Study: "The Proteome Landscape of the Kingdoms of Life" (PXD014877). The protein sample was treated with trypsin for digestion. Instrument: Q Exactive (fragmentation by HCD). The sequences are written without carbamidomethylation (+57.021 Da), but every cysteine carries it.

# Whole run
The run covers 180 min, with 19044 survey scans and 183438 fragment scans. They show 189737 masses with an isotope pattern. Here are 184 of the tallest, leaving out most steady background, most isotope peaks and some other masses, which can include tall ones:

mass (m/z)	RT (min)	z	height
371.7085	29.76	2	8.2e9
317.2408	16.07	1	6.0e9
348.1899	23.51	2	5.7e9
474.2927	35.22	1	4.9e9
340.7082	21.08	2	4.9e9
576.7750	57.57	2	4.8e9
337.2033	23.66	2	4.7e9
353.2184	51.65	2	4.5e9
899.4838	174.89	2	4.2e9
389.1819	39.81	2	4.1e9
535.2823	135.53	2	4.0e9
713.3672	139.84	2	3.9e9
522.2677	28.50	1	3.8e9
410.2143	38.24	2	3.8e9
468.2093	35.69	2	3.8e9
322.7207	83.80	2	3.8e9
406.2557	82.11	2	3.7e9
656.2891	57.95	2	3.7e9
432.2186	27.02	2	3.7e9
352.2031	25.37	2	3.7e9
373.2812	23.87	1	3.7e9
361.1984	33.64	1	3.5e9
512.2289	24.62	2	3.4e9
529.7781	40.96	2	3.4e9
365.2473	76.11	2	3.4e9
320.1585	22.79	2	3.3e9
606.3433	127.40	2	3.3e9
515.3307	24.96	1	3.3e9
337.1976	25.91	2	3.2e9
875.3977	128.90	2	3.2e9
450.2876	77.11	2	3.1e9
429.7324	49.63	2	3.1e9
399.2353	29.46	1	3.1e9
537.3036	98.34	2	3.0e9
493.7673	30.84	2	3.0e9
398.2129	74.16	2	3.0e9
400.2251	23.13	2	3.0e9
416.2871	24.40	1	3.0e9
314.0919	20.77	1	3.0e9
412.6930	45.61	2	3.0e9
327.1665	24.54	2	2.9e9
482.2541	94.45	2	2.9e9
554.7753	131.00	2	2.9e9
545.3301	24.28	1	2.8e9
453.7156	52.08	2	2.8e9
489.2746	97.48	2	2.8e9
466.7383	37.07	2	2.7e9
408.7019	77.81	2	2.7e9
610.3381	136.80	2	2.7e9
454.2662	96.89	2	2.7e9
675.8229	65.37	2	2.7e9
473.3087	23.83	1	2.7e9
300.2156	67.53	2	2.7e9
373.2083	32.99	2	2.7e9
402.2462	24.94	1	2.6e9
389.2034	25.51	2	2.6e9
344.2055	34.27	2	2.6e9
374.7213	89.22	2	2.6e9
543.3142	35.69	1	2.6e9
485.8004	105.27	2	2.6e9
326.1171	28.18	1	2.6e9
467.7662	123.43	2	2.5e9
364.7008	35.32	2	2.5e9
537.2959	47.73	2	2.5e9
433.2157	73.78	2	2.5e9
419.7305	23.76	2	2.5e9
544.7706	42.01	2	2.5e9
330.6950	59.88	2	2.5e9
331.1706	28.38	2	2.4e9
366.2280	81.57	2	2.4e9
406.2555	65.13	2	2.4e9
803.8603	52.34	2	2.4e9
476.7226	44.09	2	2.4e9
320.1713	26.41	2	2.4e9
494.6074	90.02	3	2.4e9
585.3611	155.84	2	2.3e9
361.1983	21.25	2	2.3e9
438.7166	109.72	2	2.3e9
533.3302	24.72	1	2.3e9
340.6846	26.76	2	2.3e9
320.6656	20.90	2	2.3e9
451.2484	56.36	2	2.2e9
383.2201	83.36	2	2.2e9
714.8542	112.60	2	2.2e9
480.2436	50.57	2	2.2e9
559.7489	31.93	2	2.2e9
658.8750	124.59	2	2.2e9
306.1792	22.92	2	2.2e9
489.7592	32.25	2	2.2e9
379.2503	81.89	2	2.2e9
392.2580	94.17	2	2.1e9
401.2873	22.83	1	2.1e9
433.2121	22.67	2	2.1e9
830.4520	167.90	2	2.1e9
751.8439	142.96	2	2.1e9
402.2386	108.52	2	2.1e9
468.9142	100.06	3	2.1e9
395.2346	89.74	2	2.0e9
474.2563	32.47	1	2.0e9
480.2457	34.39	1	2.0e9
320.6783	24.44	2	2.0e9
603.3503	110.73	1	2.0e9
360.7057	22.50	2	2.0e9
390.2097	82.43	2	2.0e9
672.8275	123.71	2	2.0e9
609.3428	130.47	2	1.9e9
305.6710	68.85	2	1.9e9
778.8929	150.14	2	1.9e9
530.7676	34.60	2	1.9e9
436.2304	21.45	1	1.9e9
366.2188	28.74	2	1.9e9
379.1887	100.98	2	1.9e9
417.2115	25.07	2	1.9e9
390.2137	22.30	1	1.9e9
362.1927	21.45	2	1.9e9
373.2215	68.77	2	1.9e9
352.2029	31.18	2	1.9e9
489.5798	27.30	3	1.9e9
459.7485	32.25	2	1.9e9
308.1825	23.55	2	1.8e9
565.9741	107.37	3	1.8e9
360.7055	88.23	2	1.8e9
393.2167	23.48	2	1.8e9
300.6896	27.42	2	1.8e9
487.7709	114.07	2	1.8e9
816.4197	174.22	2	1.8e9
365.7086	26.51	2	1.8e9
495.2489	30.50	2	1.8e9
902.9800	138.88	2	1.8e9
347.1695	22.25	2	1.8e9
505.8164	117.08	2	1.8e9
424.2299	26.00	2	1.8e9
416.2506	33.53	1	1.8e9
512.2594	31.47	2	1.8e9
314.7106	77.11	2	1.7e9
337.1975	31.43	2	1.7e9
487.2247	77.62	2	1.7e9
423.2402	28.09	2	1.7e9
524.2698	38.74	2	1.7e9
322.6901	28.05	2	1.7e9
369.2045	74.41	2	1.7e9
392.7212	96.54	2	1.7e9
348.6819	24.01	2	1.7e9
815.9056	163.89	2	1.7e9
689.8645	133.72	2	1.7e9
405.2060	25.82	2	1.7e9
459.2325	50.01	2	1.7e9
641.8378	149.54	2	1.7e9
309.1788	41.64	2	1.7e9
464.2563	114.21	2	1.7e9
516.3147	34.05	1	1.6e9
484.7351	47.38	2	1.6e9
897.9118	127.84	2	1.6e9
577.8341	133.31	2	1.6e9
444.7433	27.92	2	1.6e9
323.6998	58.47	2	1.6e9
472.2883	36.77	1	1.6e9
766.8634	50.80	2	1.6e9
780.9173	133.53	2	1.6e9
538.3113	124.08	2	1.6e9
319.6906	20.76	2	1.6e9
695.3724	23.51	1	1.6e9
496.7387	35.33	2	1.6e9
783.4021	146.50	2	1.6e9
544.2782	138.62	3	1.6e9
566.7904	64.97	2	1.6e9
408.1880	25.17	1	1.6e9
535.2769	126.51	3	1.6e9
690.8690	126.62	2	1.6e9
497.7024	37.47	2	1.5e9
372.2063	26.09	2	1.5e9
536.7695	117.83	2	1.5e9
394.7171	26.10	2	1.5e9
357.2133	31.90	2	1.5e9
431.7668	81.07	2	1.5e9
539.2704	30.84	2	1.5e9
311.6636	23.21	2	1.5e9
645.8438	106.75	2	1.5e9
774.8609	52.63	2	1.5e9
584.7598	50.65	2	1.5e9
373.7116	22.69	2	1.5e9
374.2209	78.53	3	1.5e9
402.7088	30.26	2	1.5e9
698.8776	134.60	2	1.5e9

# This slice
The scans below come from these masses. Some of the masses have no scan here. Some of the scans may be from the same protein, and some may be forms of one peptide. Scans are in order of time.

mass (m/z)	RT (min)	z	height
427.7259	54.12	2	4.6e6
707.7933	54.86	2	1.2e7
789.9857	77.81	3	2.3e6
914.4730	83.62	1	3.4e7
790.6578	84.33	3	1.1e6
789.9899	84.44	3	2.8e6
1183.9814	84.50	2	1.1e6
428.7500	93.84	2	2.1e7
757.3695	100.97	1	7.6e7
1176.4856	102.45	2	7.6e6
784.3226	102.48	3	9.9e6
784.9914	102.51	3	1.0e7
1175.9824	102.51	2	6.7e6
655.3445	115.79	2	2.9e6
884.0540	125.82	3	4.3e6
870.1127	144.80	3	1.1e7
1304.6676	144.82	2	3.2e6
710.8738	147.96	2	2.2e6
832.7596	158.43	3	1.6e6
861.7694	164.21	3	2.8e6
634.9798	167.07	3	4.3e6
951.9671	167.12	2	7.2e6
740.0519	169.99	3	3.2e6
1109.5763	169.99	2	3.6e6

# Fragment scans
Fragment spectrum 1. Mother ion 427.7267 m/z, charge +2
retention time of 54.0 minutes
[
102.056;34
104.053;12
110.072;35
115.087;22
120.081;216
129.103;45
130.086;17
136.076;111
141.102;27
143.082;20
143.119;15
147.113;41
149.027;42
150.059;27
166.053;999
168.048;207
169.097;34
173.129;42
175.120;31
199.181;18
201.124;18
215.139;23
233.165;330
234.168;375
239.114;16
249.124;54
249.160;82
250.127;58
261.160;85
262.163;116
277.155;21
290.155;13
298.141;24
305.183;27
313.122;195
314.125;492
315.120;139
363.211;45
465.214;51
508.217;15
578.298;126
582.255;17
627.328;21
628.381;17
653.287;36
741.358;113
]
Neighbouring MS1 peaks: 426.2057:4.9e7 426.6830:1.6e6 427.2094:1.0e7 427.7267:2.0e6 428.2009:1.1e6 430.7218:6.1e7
Best match: IYLCGTK
Reliability: 0.90
Source protein: Ras-related protein Rab-24 (RAB24, A0A8V0Y4A4)
Fragment ions:
147.113: y1
305.183: y3
465.214: y4
578.298: y5
741.358: y6
277.155: b2
129.103: y1-H2O
130.086: y1-NH3
249.160: a2
136.076: imm Y

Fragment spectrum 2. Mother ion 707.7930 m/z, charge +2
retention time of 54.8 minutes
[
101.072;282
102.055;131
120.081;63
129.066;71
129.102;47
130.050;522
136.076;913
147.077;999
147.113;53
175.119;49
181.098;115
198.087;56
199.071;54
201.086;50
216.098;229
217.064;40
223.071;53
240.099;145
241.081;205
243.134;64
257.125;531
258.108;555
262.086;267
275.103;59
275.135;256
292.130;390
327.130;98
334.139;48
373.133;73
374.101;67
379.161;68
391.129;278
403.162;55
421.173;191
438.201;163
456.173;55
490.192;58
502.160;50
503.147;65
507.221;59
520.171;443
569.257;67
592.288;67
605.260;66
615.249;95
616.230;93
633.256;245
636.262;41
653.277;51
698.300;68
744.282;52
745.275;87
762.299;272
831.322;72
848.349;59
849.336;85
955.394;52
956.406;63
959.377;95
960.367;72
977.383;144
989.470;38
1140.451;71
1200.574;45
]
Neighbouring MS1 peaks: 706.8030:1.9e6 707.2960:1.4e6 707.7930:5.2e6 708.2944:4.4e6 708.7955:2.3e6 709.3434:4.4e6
Best match: M[Oxidation]NEELESQYQQ
Reliability: 0.99
Source protein: Small acidic protein (SMAP, Q9I9J6)
Fragment ions:
147.077: y1
275.135: y2
438.201: y3
262.086: b2
391.129: b3
520.171: b4
633.256: b5
762.299: b6
849.336: b7
977.383: b8
1140.451: b9
129.066: y1-H2O
130.050: y1-NH3
257.125: y2-H2O
258.108: y2-NH3
421.173: y3-NH3
636.262: y5-NH3
198.087: b2-CH4SO
327.130: b3-CH4SO
374.101: b3-NH3
456.173: b4-CH4SO
502.160: b4-H2O
503.147: b4-NH3
569.257: b5-CH4SO
615.249: b5-H2O
616.230: b5-NH3
698.300: b6-CH4SO
744.282: b6-H2O
745.275: b6-NH3
831.322: b7-H2O
959.377: b8-H2O
960.367: b8-NH3
605.260: a5
216.098: int. SQ
243.134: int. EL
292.130: int. QY
373.133: int. NEE
379.161: int. SQY
507.221: int. SQYQ
101.072: imm Q
102.055: imm E
136.076: imm Y

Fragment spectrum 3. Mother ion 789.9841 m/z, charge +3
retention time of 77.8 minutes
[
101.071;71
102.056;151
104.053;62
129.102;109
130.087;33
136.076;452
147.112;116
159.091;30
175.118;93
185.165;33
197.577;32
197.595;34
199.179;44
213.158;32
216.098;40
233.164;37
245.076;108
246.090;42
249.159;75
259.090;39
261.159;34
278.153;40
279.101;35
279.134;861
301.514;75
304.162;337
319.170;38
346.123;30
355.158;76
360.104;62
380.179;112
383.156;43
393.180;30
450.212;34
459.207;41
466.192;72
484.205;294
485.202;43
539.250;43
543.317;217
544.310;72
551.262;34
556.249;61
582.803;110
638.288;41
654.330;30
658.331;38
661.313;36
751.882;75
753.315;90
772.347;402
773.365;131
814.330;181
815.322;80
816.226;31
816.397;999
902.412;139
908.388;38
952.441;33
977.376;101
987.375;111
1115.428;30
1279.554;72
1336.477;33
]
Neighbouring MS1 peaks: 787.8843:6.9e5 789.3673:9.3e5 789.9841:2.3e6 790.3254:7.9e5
Best match: MNEELESQYQ[Deamidated]QSM[Oxidation]DSTMSGR
Reliability: 0.40
Also possible: MNEELESQ[Deamidated]YQQSM[Oxidation]DSTMSGR - 0.35; MNEELESQYQQ[Deamidated]SM[Oxidation]DSTMSGR - 0.05
Source protein: Small acidic protein (SMAP, Q9I9J6), if the peptide is right
Fragment ions (first sequence):
175.118: y1
319.170: y3
450.212: y4
551.262: y5
638.288: y6
753.315: y7
987.375: y9
1115.428: y10
246.090: b2
815.322: b7-H2O
101.071: imm Q
102.056: imm E
104.053: imm M
136.076: imm Y

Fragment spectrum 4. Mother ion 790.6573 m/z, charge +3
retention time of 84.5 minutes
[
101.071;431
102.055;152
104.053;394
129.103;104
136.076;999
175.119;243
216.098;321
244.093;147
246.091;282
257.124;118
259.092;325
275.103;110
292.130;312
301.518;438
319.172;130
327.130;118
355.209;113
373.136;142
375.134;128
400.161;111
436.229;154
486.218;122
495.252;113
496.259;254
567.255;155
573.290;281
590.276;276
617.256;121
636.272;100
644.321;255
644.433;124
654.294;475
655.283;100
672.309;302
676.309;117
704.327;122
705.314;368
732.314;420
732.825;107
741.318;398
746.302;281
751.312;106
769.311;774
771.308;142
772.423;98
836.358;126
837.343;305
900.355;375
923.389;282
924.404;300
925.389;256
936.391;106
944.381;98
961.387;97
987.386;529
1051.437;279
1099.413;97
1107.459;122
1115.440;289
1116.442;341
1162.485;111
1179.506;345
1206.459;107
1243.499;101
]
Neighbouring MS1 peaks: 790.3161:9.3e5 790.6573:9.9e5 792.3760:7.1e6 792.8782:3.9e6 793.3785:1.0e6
Best match: MNEELESQYQQSMDSTM[Oxidation]SGR selected as M+3
Reliability: 0.98
Source protein: Small acidic protein (SMAP, Q9I9J6)
Fragment ions:
175.119: y1
319.172: y3
567.255: y5
654.294: y6
769.311: y7
900.355: y8
987.386: y9
1115.440: y10
1243.499: y11
246.091: b2
375.134: b3
617.256: b5
746.302: b6
961.387: b8
636.272: y6-H2O
705.314: y7-CH4SO
751.312: y7-H2O
836.358: y8-CH4SO
1179.506: y11-CH4SO
923.389: y16-H2O²⁺
373.136: int. NEE
486.218: int. NEEL
101.071: imm Q
102.055: imm E
104.053: imm M
136.076: imm Y
1116.442: y10 isotope

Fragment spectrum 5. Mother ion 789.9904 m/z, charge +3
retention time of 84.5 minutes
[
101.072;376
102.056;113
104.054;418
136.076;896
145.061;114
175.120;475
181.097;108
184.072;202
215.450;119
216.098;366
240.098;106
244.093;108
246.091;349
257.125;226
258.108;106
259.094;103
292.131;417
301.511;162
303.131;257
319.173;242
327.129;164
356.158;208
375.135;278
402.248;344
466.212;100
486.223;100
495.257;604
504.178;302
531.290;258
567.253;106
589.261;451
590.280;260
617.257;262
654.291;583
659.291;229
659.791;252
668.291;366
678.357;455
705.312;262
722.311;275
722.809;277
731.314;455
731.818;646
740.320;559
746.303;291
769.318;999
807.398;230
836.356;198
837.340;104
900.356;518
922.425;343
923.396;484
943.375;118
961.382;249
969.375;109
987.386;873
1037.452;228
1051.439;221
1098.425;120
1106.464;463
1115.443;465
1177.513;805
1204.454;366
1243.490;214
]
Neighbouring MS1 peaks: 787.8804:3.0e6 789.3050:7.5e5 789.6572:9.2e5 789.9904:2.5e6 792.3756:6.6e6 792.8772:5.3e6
Best match: MNEELESQYQQSMDSTM[Oxidation]SGR selected as M+1
Reliability: 0.99
Source protein: Small acidic protein (SMAP, Q9I9J6)
Fragment ions:
175.120: y1
319.173: y3
466.212: y4
567.253: y5
654.291: y6
769.318: y7
900.356: y8
987.386: y9
1115.443: y10
1243.490: y11
246.091: b2
375.135: b3
504.178: b4
617.257: b5
746.303: b6
961.382: b8
836.356: y8-CH4SO
969.375: y9-H2O
1098.425: y10-NH3
923.396: y16-H2O²⁺
943.375: b8-H2O
1106.464: b9-H2O
589.261: a5
145.061: int. SG
216.098: int. SQ
244.093: int. NE
257.125: int. QQ
259.094: int. EE
292.131: int. QY
486.223: int. NEEL
101.072: imm Q
102.056: imm E
104.054: imm M
136.076: imm Y

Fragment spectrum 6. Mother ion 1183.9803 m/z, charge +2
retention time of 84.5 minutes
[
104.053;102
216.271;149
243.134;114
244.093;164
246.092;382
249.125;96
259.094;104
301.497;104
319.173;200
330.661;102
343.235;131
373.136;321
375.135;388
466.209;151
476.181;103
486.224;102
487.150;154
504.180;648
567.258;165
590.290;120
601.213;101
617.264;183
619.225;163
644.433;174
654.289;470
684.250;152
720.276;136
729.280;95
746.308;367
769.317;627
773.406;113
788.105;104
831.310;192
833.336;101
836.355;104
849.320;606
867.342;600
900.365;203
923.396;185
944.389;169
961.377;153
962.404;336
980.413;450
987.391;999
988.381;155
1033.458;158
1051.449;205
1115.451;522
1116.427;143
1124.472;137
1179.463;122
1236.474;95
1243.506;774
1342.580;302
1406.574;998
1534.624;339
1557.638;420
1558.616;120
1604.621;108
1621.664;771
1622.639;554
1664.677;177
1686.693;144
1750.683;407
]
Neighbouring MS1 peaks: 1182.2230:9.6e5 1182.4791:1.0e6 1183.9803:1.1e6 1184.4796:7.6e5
Best match: MNEELESQYQQSMDSTM[Oxidation]SGR
Reliability: 0.99
Source protein: Small acidic protein (SMAP, Q9I9J6)
Fragment ions:
319.173: y3
466.209: y4
567.258: y5
654.289: y6
769.317: y7
900.365: y8
987.391: y9
1115.451: y10
1243.506: y11
1406.574: y12
1534.624: y13
1621.664: y14
246.092: b2
375.135: b3
504.180: b4
617.264: b5
746.308: b6
833.336: b7
1124.472: b9
590.290: y6-CH4SO
836.355: y8-CH4SO
1051.449: y10-CH4SO
1342.580: y12-CH4SO
1604.621: y14-NH3
867.342: y15-NH3²⁺
923.396: y16-H2O²⁺
487.150: b4-NH3
729.280: b6-NH3
476.181: a4
243.134: int. EL
244.093: int. NE
259.094: int. EE
373.136: int. NEE
486.224: int. NEEL
104.053: imm M

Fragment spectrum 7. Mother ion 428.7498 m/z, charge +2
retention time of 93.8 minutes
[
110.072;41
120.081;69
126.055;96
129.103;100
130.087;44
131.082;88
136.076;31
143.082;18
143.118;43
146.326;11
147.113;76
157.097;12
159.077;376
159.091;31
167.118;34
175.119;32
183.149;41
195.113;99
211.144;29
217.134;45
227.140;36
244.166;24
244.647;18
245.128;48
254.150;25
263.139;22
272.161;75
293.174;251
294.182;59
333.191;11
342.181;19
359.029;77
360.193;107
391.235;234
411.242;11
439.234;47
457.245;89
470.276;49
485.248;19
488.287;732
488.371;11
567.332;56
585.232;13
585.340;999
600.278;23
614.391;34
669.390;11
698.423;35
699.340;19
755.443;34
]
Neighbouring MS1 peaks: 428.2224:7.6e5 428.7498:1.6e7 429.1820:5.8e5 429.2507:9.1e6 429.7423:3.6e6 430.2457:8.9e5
Best match: TGLPPPFK
Reliability: 0.99
Source protein: C2orf76 homolog (C2orf76, A0A8V0ZFP8)
Fragment ions:
147.113: y1
294.182: y2
391.235: y3
488.287: y4
244.647: y4²⁺
585.340: y5
293.174: y5²⁺
698.423: y6
755.443: y7
159.077: b2
272.161: b3
129.103: y1-H2O
130.087: y1-NH3
470.276: y4-H2O
254.150: b3-H2O
131.082: a2
244.166: a3
167.118: int. PP-CO
183.149: int. LP-CO
195.113: int. PP
211.144: int. LP
217.134: int. PF-CO
245.128: int. PF
342.181: int. PPF
439.234: int. PPPF
120.081: imm F

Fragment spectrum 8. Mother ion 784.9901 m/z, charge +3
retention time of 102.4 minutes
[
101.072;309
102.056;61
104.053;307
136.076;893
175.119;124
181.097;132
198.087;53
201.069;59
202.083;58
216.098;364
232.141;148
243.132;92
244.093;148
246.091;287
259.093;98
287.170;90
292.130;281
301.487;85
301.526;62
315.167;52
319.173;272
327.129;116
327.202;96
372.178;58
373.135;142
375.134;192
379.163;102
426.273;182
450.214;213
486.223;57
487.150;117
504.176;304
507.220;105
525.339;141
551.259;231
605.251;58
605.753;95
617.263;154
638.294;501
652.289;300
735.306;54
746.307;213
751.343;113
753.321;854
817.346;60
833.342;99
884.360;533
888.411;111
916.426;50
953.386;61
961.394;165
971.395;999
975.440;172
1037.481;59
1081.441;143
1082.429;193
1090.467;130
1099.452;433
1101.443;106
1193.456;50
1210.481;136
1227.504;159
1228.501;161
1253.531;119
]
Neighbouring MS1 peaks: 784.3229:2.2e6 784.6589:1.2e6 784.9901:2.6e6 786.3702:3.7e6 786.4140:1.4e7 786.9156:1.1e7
Best match: MNEELESQYQQSMDSTMSGR selected as M+2
Reliability: 0.95
Source protein: Small acidic protein (SMAP, Q9I9J6)
Fragment ions:
175.119: y1
232.141: y2
319.173: y3
450.214: y4
551.259: y5
638.294: y6
753.321: y7
884.360: y8
971.395: y9
1099.452: y10
1227.504: y11
246.091: b2
375.134: b3
504.176: b4
617.263: b5
746.307: b6
833.342: b7
961.394: b8
735.306: y7-H2O
953.386: y9-H2O
1081.441: y10-H2O
1082.429: y10-NH3
1210.481: y11-NH3
605.251: y11-H2O²⁺
487.150: b4-NH3
198.087: int. SQ-H2O
216.098: int. SQ
243.132: int. EL
244.093: int. NE
259.093: int. EE
292.130: int. QY
372.178: int. EEL
373.135: int. NEE
379.163: int. SQY
486.223: int. NEEL
507.220: int. SQYQ
101.072: imm Q
102.056: imm E
104.053: imm M
136.076: imm Y
605.753: y11-H2O²⁺ isotope
1228.501: y11 isotope

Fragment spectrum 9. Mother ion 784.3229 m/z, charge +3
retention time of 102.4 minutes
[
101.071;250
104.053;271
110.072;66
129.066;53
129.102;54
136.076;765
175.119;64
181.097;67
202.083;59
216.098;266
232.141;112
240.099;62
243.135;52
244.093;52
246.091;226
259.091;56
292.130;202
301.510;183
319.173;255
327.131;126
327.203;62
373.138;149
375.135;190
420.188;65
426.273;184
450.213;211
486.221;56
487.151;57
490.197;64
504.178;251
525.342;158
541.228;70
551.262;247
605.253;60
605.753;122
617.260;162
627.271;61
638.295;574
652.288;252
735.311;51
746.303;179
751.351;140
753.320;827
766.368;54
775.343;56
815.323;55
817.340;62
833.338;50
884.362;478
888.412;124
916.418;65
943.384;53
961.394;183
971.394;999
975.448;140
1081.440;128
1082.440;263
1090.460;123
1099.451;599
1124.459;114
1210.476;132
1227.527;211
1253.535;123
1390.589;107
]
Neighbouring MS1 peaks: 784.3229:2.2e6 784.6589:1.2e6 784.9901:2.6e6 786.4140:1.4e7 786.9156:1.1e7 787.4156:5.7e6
Against scan 6, the neutral mass is about 16.00 Da lighter. Recurring here: scan 6's b2, b3, b4, b5, b6, b7, b9 and y3. Moved by the same mass: that scan's y4 to 450.213, y5 to 551.262, y6 to 638.295, y7 to 753.320, y8 to 884.362.
Best match: MNEELESQYQQSMDSTMSGR
Reliability: 0.99
Source protein: Small acidic protein (SMAP, Q9I9J6)
Fragment ions:
175.119: y1
232.141: y2
319.173: y3
450.213: y4
551.262: y5
638.295: y6
753.320: y7
884.362: y8
971.394: y9
1099.451: y10
1390.589: y12
246.091: b2
375.135: b3
504.178: b4
617.260: b5
746.303: b6
833.338: b7
961.394: b8
1124.459: b9
735.311: y7-H2O
1081.440: y10-H2O
541.228: y10-H2O²⁺
1210.476: y11-NH3
605.253: y11-H2O²⁺
605.753: y11-NH3²⁺
487.151: b4-NH3
815.323: b7-H2O
943.384: b8-H2O
216.098: int. SQ
243.135: int. EL
244.093: int. NE
259.091: int. EE
292.130: int. QY
373.138: int. NEE
420.188: int. QYQ
486.221: int. NEEL
101.071: imm Q
104.053: imm M
136.076: imm Y

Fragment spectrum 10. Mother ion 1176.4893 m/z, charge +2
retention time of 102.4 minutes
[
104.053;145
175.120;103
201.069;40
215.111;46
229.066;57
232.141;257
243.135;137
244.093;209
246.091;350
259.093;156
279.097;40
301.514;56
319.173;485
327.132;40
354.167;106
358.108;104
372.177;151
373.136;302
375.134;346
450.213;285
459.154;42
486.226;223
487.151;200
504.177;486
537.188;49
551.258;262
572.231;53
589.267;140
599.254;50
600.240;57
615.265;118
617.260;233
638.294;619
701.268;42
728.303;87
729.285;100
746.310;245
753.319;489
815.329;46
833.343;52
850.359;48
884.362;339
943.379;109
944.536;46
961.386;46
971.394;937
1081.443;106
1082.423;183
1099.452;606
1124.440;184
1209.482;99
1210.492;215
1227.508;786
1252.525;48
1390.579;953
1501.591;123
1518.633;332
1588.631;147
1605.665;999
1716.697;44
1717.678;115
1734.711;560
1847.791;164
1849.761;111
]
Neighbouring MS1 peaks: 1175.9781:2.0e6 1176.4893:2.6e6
Best match: MNEELESQYQQSMDSTMSGR selected as M+1
Reliability: 0.99
Source protein: Small acidic protein (SMAP, Q9I9J6)
Fragment ions:
175.120: y1
232.141: y2
319.173: y3
450.213: y4
551.258: y5
638.294: y6
753.319: y7
884.362: y8
971.394: y9
1099.452: y10
1227.508: y11
1390.579: y12
1518.633: y13
1605.665: y14
1734.711: y15
1847.791: y16
246.091: b2
375.134: b3
504.177: b4
617.260: b5
746.310: b6
833.343: b7
961.386: b8
1252.525: b10
1081.443: y10-H2O
1082.423: y10-NH3
1210.492: y11-NH3
1588.631: y14-NH3
1716.697: y15-H2O
1717.678: y15-NH3
229.066: b2-NH3
358.108: b3-NH3
487.151: b4-NH3
599.254: b5-H2O
600.240: b5-NH3
815.329: b7-H2O
943.379: b8-H2O
589.267: a5
243.135: int. EL
244.093: int. NE
259.093: int. EE
354.167: int. EEL-H2O
372.177: int. EEL
373.136: int. NEE
104.053: imm M

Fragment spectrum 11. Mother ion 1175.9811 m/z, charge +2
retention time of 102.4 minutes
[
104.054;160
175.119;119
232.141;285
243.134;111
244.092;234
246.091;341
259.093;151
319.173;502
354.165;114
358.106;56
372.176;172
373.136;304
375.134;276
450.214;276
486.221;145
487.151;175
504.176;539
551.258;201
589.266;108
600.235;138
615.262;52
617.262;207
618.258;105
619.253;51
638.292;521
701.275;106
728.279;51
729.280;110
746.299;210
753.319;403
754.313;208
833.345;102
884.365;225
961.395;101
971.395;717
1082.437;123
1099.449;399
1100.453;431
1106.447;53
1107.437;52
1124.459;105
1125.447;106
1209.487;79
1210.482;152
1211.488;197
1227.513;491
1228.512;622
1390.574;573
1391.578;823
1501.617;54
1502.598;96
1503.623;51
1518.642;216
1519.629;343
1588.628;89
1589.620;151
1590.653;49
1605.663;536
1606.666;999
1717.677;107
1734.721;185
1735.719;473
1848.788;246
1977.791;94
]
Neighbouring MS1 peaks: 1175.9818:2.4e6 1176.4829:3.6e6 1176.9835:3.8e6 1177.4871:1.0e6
The same neutral mass as scan 9, at another charge and at about the same time. The peaks in common include that scan's y4, y5, y6, y7, y8, y9, y10 and y12.
Best match: MNEELESQYQQSMDSTMSGR
Reliability: 0.99
Source protein: Small acidic protein (SMAP, Q9I9J6)
Fragment ions:
175.119: y1
232.141: y2
319.173: y3
450.214: y4
551.258: y5
638.292: y6
753.319: y7
884.365: y8
971.395: y9
1099.449: y10
1227.513: y11
1390.574: y12
1518.642: y13
1605.663: y14
1734.721: y15
246.091: b2
375.134: b3
504.176: b4
617.262: b5
746.299: b6
961.395: b8
1124.459: b9
1210.482: y11-NH3
1501.617: y13-NH3
1588.628: y14-NH3
1717.677: y15-NH3
358.106: b3-NH3
487.151: b4-NH3
600.235: b5-NH3
729.280: b6-NH3
1106.447: b9-H2O
1107.437: b9-NH3
589.266: a5
243.134: int. EL
244.092: int. NE
259.093: int. EE
354.165: int. EEL-H2O
372.176: int. EEL
373.136: int. NEE
486.221: int. NEEL
104.054: imm M
1100.453: y10 isotope
1211.488: y11-NH3 isotope
1228.512: y11 isotope
1391.578: y12 isotope
1589.620: y14-NH3 isotope
1606.666: y14 isotope

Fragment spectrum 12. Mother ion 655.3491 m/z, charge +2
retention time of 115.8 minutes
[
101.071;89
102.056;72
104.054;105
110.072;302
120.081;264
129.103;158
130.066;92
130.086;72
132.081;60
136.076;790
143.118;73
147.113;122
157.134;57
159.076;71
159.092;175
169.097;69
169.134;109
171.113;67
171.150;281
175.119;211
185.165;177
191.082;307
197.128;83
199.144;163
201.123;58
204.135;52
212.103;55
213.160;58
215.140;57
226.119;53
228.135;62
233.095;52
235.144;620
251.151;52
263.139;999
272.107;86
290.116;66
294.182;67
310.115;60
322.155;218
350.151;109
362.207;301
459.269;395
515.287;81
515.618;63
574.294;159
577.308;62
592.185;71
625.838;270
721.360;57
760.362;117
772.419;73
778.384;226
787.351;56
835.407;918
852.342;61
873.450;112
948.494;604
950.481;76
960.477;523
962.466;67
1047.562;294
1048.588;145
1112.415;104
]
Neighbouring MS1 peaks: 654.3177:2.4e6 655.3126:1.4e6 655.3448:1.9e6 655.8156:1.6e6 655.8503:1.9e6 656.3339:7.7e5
Best match: VYVIGGFDGVQR
Reliability: 0.99
Source protein: Kelch like family member 6 (KLHL6, F1P3D7)
Fragment ions:
175.119: y1
459.269: y4
574.294: y5
721.360: y6
778.384: y7
835.407: y8
948.494: y9
1047.562: y10
263.139: b2
362.207: b3
235.144: a2
143.118: int. IG-CO
171.113: int. IG
185.165: int. VI-CO
213.160: int. VI
228.135: int. VQ
101.071: imm Q
120.081: imm F
136.076: imm Y

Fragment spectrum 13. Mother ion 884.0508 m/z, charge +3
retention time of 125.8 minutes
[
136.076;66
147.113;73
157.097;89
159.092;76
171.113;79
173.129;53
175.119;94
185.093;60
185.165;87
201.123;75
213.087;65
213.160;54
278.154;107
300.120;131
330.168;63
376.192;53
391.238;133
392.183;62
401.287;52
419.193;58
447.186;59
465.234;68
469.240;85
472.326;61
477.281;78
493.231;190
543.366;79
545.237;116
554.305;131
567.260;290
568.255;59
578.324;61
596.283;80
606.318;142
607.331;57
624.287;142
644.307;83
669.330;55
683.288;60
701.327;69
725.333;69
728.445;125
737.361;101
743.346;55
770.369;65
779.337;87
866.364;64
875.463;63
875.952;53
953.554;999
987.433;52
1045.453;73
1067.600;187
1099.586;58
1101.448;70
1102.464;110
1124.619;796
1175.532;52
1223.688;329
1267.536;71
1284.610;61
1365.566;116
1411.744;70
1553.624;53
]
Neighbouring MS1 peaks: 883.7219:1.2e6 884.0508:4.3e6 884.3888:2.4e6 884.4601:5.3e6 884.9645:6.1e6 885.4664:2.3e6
Best match: SPDFLTCVHNLPNQCSPDPCYK selected as M+1
Reliability: 0.85
Source protein: Growth arrest specific 6 (GAS6, A0A8V0YVP9)
Fragment ions:
147.113: y1
567.260: y4
779.337: y6
866.364: y7
1365.566: y11
683.288: y11²⁺
1045.453: y17²⁺
1175.532: y19²⁺
185.093: b2
300.120: b3
447.186: b4
1284.610: b11
157.097: a2
419.193: a4
136.076: imm Y

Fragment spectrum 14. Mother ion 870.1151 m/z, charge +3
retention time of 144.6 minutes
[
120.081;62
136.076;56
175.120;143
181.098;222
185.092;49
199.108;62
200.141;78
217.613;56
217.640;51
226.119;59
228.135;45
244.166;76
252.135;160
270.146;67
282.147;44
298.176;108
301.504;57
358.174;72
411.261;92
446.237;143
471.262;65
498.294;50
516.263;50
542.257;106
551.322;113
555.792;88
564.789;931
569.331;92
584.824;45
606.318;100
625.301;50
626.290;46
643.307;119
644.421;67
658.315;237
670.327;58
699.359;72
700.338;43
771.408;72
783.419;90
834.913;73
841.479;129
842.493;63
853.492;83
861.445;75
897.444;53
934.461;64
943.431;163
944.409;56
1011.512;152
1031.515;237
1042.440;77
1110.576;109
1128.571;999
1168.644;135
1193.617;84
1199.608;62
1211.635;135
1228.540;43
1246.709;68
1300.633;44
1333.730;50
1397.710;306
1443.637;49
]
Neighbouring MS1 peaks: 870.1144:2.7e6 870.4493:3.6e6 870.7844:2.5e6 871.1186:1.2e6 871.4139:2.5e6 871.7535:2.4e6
Best match: SPLLSAPSSGNVTPTAPPYLPDSSPR
Reliability: 0.99
Source protein: Phosphatidylinositol-4,5-bisphosphate 4-phosphatase (TMEM55A, A0A8V0Y396)
Fragment ions:
175.120: y1
446.237: y4
658.315: y6
771.408: y7
934.461: y8
1031.515: y9
516.263: y9²⁺
1128.571: y10
564.789: y10²⁺
1199.608: y11
1397.710: y13
699.359: y13²⁺
185.092: b2
298.176: b3
411.261: b4
498.294: b5
569.331: b6
1011.512: b11
1110.576: b12
1211.635: b13
551.322: b6-H2O
1193.617: b13-H2O
181.098: int. TP-H2O
199.108: int. TP
252.135: int. PTA-H2O
270.146: int. PTA
358.174: int. PPY
471.262: int. PPYL
542.257: int. PSSGNV
136.076: imm Y

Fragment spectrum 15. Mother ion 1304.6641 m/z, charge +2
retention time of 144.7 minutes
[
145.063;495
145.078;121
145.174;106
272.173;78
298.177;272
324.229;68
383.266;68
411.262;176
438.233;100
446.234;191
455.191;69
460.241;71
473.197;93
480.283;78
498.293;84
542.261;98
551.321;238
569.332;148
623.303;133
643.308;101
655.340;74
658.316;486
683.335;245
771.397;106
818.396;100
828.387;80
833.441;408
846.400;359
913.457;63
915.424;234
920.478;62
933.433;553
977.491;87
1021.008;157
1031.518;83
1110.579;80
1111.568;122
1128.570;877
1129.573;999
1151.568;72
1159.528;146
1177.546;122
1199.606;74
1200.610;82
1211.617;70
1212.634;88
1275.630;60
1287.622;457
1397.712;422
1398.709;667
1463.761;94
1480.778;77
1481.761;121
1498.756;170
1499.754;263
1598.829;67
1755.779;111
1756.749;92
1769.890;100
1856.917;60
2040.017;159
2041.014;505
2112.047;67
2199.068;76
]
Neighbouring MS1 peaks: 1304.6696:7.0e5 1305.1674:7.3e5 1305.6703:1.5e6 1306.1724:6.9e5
The same neutral mass as scan 14, in a different charge state and at about the same time. Recurring here: scan 14's b13, y4, y6, y7, y9, y10, y11 and y13.
Best match: SPLLSAPSSGNVTPTAPPYLPDSSPR
Reliability: 0.99
Source protein: Phosphatidylinositol-4,5-bisphosphate 4-phosphatase (TMEM55A, A0A8V0Y396)
Fragment ions:
272.173: y2
446.234: y4
658.316: y6
771.397: y7
1031.518: y9
1128.570: y10
1199.606: y11
1397.712: y13
1498.756: y14
2040.017: y20
1212.634: y24²⁺
298.177: b3
411.262: b4
498.293: b5
569.332: b6
1110.579: b12
1211.617: b13
1480.778: b16
480.283: b5-H2O
551.321: b6-H2O
383.266: a4
324.229: int. PLL
542.261: int. PSSGNV
1129.573: y10 isotope
1200.610: y11 isotope
1398.709: y13 isotope
1499.754: y14 isotope

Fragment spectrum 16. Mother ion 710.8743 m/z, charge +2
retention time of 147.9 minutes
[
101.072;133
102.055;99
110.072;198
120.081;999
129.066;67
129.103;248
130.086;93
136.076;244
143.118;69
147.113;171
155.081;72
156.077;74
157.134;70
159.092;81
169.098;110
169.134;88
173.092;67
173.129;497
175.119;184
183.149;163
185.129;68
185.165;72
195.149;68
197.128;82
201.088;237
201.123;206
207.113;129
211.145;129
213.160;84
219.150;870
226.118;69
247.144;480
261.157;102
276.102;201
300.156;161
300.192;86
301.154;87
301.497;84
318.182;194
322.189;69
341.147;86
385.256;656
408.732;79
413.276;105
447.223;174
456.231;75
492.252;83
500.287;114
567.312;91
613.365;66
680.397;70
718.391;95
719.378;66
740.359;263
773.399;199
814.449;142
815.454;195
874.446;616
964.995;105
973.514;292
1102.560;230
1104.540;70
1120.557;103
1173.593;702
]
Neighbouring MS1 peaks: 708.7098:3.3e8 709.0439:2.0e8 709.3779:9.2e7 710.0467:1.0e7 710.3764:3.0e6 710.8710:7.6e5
Best match: FVAEVTCLDPLR selected as M+1
Reliability: 0.90
Source protein: Kelch like family member 6 (KLHL6, F1P3D7)
Fragment ions:
175.119: y1
385.256: y3
500.287: y4
613.365: y5
773.399: y6
874.446: y7
973.514: y8
1102.560: y9
1173.593: y10
247.144: b2
318.182: b3
447.223: b4
219.150: a2
173.092: int. AE-CO
173.129: int. VT-CO
183.149: int. PL-CO
201.088: int. AE
201.123: int. VT
211.145: int. PL
300.156: int. VAE
102.055: imm E
120.081: imm F

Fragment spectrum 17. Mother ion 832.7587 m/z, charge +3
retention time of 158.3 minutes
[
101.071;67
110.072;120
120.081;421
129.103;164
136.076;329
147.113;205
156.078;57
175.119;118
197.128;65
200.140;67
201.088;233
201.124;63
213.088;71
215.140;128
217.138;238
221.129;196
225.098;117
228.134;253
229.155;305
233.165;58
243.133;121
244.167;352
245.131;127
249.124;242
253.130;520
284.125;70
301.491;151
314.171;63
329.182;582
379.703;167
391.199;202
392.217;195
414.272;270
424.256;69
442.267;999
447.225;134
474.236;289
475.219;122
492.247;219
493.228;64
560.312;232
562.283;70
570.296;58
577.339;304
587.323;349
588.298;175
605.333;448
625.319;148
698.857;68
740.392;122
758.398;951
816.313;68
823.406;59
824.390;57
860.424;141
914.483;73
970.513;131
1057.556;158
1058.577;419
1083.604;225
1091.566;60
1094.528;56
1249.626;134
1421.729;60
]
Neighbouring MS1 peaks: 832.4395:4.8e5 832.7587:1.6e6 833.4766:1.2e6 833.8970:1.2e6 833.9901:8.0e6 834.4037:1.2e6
Best match: AELPPPYTAIASPDASGVPVINCR selected as M+1
Reliability: 0.75
Source protein: Phosphatidylinositol-4,5-bisphosphate 4-phosphatase (TMEM55A, A0A8V0Y396), if the peptide is right
Fragment ions:
175.119: y1
225.098: y3²⁺
562.283: y4
758.398: y6
379.703: y6²⁺
914.483: y8
1091.566: y21²⁺
201.088: b2
314.171: b3
605.333: b6
587.323: b6-H2O
577.339: a6
284.125: int. PDA
424.256: int. PVIN
136.076: imm Y

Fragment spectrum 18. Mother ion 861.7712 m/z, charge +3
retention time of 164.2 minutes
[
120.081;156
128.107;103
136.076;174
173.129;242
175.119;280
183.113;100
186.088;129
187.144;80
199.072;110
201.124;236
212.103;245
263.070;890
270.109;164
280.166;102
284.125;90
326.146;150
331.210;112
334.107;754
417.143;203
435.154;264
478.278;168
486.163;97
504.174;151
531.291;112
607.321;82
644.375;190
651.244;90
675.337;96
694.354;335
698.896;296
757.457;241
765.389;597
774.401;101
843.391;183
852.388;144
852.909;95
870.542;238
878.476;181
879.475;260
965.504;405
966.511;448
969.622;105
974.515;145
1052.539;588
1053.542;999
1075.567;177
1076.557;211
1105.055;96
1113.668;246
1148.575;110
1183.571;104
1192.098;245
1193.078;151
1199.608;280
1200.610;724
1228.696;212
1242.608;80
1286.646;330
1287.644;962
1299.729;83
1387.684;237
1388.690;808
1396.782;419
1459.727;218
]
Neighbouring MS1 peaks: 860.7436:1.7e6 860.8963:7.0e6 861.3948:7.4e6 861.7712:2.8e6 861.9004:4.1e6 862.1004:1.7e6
Best match: VTSSGPLINHGMWQTISVEELER
Reliability: 0.90
Source protein: Growth arrest specific 6 (GAS6, A0A8V0YVP9)
Fragment ions:
175.119: y1
675.337: y5
774.401: y6
974.515: y8
1075.567: y9
1076.557: y18²⁺
1105.055: y19²⁺
1148.575: y20²⁺
1192.098: y21²⁺
1242.608: y22²⁺
201.124: b2
1183.571: y21-NH3²⁺
183.113: b2-H2O
173.129: a2
Probable second peptide in the scan: M[Oxidation]DATSFSSIASEFGVR, charge 2, m/z 860.89; its peaks: b2 263.070, y3 331.210, b3 334.107, b4 435.154, y4 478.278, y5 607.321, y6 694.354, y7 765.389, y8 878.476, y9 965.504, y10 1052.539, y11 1199.608, y12 1286.646, y13 1387.684

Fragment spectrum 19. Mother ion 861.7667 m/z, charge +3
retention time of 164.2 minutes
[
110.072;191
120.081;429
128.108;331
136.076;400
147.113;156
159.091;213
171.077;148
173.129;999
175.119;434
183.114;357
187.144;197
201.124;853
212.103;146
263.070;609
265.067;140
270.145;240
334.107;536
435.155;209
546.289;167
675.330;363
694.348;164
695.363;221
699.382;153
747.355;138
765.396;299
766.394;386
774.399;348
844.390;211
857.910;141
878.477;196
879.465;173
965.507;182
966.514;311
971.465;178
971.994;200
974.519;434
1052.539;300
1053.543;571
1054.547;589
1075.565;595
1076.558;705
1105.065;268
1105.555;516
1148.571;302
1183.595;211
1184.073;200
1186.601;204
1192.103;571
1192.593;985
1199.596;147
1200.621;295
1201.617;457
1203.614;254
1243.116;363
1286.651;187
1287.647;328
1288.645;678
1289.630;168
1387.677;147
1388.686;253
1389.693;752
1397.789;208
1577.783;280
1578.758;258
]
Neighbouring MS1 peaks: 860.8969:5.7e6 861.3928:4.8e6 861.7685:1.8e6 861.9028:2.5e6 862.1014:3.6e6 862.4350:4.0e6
The same precursor as scan 18 and at about the same time. Recurring here: that scan's y5, y6, y8, y9, y18²⁺, y19²⁺, y20²⁺ and y21²⁺.
Best match: VTSSGPLINHGMWQTISVEELER
Reliability: 0.99
Source protein: Growth arrest specific 6 (GAS6, A0A8V0YVP9)
Fragment ions:
175.119: y1
546.289: y4
675.330: y5
774.399: y6
974.519: y8
1075.565: y9
1203.614: y10
1389.693: y11
695.363: y11²⁺
1577.783: y13
857.910: y14²⁺
971.465: y16²⁺
1076.558: y18²⁺
1105.065: y19²⁺
1148.571: y20²⁺
1192.103: y21²⁺
201.124: b2
844.390: y7-NH3
1186.601: y10-NH3
1183.595: y21-NH3²⁺
183.114: b2-H2O
270.145: b3-H2O
173.129: a2
110.072: imm H
159.091: imm W
Probable second peptide in the scan: M[Oxidation]DATSFSSIASEFGVR, charge 2, m/z 860.89; its peaks: b2 263.070, b3 334.107, b4 435.155, y6 694.348, y8 878.477, y9 965.507, y10 1052.539

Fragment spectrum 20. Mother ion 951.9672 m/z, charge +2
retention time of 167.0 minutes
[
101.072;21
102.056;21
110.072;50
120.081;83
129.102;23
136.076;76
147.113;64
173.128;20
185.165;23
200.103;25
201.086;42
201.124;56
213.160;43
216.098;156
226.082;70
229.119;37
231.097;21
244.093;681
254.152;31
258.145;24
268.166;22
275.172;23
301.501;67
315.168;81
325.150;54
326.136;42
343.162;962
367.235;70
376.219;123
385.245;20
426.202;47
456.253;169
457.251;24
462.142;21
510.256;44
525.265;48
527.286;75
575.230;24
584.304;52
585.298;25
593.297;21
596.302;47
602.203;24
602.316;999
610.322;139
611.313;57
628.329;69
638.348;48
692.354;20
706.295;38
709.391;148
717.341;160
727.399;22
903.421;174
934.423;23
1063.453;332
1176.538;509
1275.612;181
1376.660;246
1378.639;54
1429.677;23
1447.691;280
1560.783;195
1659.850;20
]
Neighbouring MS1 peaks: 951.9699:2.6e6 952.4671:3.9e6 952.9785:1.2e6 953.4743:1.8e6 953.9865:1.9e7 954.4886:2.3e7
Best match: NEVIATVLCWDPETQK
Reliability: 0.99
Source protein: Kelch like family member 6 (KLHL6, F1P3D7)
Fragment ions:
147.113: y1
275.172: y2
376.219: y3
602.316: y5
717.341: y6
903.421: y7
1063.453: y8
1176.538: y9
1275.612: y10
1376.660: y11
1447.691: y12
1560.783: y13
1659.850: y14
244.093: b2
343.162: b3
527.286: b5
628.329: b6
727.399: b7
129.102: y1-H2O
258.145: y2-NH3
584.304: y5-H2O
1429.677: y12-H2O
226.082: b2-H2O
325.150: b3-H2O
326.136: b3-NH3
510.256: b5-NH3
610.322: b6-H2O
709.391: b7-H2O
216.098: a2
315.168: a3
173.128: int. TV-CO
185.165: int. VI-CO
201.124: int. TV
213.160: int. VI
229.119: int. EV
231.097: int. ET
385.245: int. VIAT
462.142: int. CWD
575.230: int. LCWD
101.072: imm Q
102.056: imm E

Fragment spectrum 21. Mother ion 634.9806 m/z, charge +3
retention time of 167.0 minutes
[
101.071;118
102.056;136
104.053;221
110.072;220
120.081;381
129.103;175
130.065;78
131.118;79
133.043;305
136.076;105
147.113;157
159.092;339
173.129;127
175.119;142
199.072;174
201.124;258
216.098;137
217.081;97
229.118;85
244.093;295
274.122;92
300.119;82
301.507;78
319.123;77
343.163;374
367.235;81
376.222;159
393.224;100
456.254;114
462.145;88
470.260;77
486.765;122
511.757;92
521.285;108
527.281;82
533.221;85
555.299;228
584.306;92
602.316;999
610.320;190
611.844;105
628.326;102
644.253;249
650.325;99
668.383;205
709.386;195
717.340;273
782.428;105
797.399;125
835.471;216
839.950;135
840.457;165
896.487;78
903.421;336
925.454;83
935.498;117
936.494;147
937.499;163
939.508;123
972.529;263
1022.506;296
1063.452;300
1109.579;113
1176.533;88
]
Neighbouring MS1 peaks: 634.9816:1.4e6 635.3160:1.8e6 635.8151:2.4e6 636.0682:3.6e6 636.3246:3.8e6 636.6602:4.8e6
Same neutral mass as scan 20, at another charge and at about the same time. Shared peaks include scan 20's b6, y1, y3, y5, y6, y7, y8 and y9.
Best match: NEVIATVLCWDPETQK
Reliability: 0.99
Source protein: Kelch like family member 6 (KLHL6, F1P3D7)
Fragment ions:
147.113: y1
376.222: y3
602.316: y5
717.340: y6
903.421: y7
1063.452: y8
1176.533: y9
244.093: b2
343.163: b3
456.254: b4
527.281: b5
628.326: b6
129.103: y1-H2O
584.306: y5-H2O
610.320: b6-H2O
709.386: b7-H2O
216.098: a2
462.145: int. CWD
101.071: imm Q
102.056: imm E
133.043: imm C(cam)
159.092: imm W

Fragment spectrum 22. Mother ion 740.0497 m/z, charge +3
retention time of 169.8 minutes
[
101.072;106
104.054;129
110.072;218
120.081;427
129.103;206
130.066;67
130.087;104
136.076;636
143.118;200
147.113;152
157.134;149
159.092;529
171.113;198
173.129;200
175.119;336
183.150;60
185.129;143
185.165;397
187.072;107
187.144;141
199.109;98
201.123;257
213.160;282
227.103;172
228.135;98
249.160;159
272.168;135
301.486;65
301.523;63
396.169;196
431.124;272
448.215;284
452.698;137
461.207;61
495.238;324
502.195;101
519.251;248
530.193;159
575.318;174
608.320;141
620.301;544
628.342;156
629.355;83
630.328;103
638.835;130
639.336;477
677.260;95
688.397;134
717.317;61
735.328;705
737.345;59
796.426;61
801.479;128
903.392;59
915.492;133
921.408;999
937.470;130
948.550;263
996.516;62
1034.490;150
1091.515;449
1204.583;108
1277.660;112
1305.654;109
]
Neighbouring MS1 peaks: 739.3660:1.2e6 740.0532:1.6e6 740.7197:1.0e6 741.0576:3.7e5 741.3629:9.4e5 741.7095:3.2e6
Best match: VLSVGEQTVTLGIWDTAGSER
Reliability: 0.99
Source protein: Ras-related protein Rab-24 (RAB24, A0A8V0Y4A4)
Fragment ions:
175.119: y1
448.215: y4
519.251: y5
620.301: y6
735.328: y7
921.408: y8
461.207: y8²⁺
1034.490: y9
1091.515: y10
1305.654: y12
213.160: b2
717.317: y7-H2O
903.392: y8-H2O
452.698: y8-NH3²⁺
796.426: b8-H2O
185.165: a2
143.118: int. LG-CO
171.113: int. LG
173.129: int. LS-CO
187.072: int. GE
201.123: int. LS
101.072: imm Q
159.092: imm W

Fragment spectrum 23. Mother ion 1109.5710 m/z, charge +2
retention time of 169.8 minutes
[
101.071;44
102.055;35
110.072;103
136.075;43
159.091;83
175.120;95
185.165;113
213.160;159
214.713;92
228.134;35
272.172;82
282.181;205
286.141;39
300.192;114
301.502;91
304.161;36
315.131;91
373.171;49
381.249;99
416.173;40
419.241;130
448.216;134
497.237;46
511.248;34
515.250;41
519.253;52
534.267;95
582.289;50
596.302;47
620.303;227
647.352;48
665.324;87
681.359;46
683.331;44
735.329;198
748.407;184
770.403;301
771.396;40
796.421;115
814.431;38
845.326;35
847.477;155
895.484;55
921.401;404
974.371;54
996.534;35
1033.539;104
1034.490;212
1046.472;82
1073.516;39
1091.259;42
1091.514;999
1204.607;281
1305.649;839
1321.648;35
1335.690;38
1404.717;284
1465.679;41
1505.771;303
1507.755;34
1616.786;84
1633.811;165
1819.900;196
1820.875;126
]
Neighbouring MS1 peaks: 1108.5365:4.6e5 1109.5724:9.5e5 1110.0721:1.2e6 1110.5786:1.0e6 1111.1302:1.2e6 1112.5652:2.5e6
Same neutral mass as scan 22, at another charge and at about the same time. Shared peaks include that scan's y4, y5, y6, y7, y8, y9, y10 and y12.
Best match: VLSVGEQTVTLGIWDTAGSER
Reliability: 0.99
Source protein: Ras-related protein Rab-24 (RAB24, A0A8V0Y4A4)
Fragment ions:
175.120: y1
304.161: y2
448.216: y4
519.253: y5
620.303: y6
735.329: y7
921.401: y8
1034.490: y9
1091.514: y10
1204.607: y11
1305.649: y12
1404.717: y13
1505.771: y14
1633.811: y15
1819.900: y17
213.160: b2
300.192: b3
814.431: b8
1073.516: y10-H2O
1616.786: y15-NH3
282.181: b3-H2O
381.249: b4-H2O
796.421: b8-H2O
895.484: b9-H2O
996.534: b10-H2O
185.165: a2
286.141: int. VGE
315.131: int. GEQ
373.171: int. SVGE
101.071: imm Q
102.055: imm E
159.091: imm W

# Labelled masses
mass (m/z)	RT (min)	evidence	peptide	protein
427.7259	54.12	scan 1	IYLCGTK	RAB24
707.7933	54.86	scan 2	M[Oxidation]NEELESQYQQ	SMAP
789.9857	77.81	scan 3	MNEELESQYQ[Deamidated]QSM[Oxidation]DSTMSGR (only a guess)	SMAP, if the peptide is right
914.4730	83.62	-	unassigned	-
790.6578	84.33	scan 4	MNEELESQYQQSMDSTM[Oxidation]SGR selected as M+3	SMAP
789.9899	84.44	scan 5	MNEELESQYQQSMDSTM[Oxidation]SGR selected as M+1	SMAP
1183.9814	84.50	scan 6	MNEELESQYQQSMDSTM[Oxidation]SGR	SMAP
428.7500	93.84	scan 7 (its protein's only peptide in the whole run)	TGLPPPFK	C2orf76 (rests on one peptide)
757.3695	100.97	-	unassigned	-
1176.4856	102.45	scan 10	MNEELESQYQQSMDSTMSGR selected as M+1	SMAP
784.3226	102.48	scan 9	MNEELESQYQQSMDSTMSGR	SMAP
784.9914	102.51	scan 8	MNEELESQYQQSMDSTMSGR selected as M+2	SMAP
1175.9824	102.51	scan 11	MNEELESQYQQSMDSTMSGR	SMAP
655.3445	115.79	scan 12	VYVIGGFDGVQR	KLHL6
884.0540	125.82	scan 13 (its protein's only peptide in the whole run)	SPDFLTCVHNLPNQCSPDPCYK selected as M+1	GAS6 (rests on one peptide)
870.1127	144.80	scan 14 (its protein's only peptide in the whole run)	SPLLSAPSSGNVTPTAPPYLPDSSPR	TMEM55A (rests on one peptide)
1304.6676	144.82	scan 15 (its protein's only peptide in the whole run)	SPLLSAPSSGNVTPTAPPYLPDSSPR	TMEM55A (rests on one peptide)
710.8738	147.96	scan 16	FVAEVTCLDPLR selected as M+1	KLHL6
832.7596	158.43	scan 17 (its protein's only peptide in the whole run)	AELPPPYTAIASPDASGVPVINCR selected as M+1 (uncertain)	TMEM55A, if the peptide is right (rests on one peptide)
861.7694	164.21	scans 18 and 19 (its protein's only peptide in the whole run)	VTSSGPLINHGMWQTISVEELER	GAS6 (rests on one peptide)
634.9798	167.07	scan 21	NEVIATVLCWDPETQK	KLHL6
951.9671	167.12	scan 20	NEVIATVLCWDPETQK	KLHL6
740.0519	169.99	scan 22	VLSVGEQTVTLGIWDTAGSER	RAB24
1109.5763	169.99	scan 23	VLSVGEQTVTLGIWDTAGSER	RAB24

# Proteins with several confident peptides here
- Scans 1, 22 and 23: 2 peptides of Ras-related protein Rab-24 (RAB24, A0A8V0Y4A4). These scans cover residues 131-151 and 197-203 of its 285 residues.
- Scans 2, 4, 5, 6, 8, 9, 10 and 11: 2 peptides of Small acidic protein (SMAP, Q9I9J6). These scans cover residues 74-93 of its 172 residues. Scan 3 may belong here too.
- Scans 12, 16, 20 and 21: 3 peptides of Kelch like family member 6 (KLHL6, F1P3D7). These scans cover residues 322-333, 412-423 and 559-574 of its 610 residues.
- Scans 13, 18 and 19: 2 peptides of Growth arrest specific 6 (GAS6, A0A8V0YVP9). These scans cover residues 125-146 and 386-408 of its 695 residues.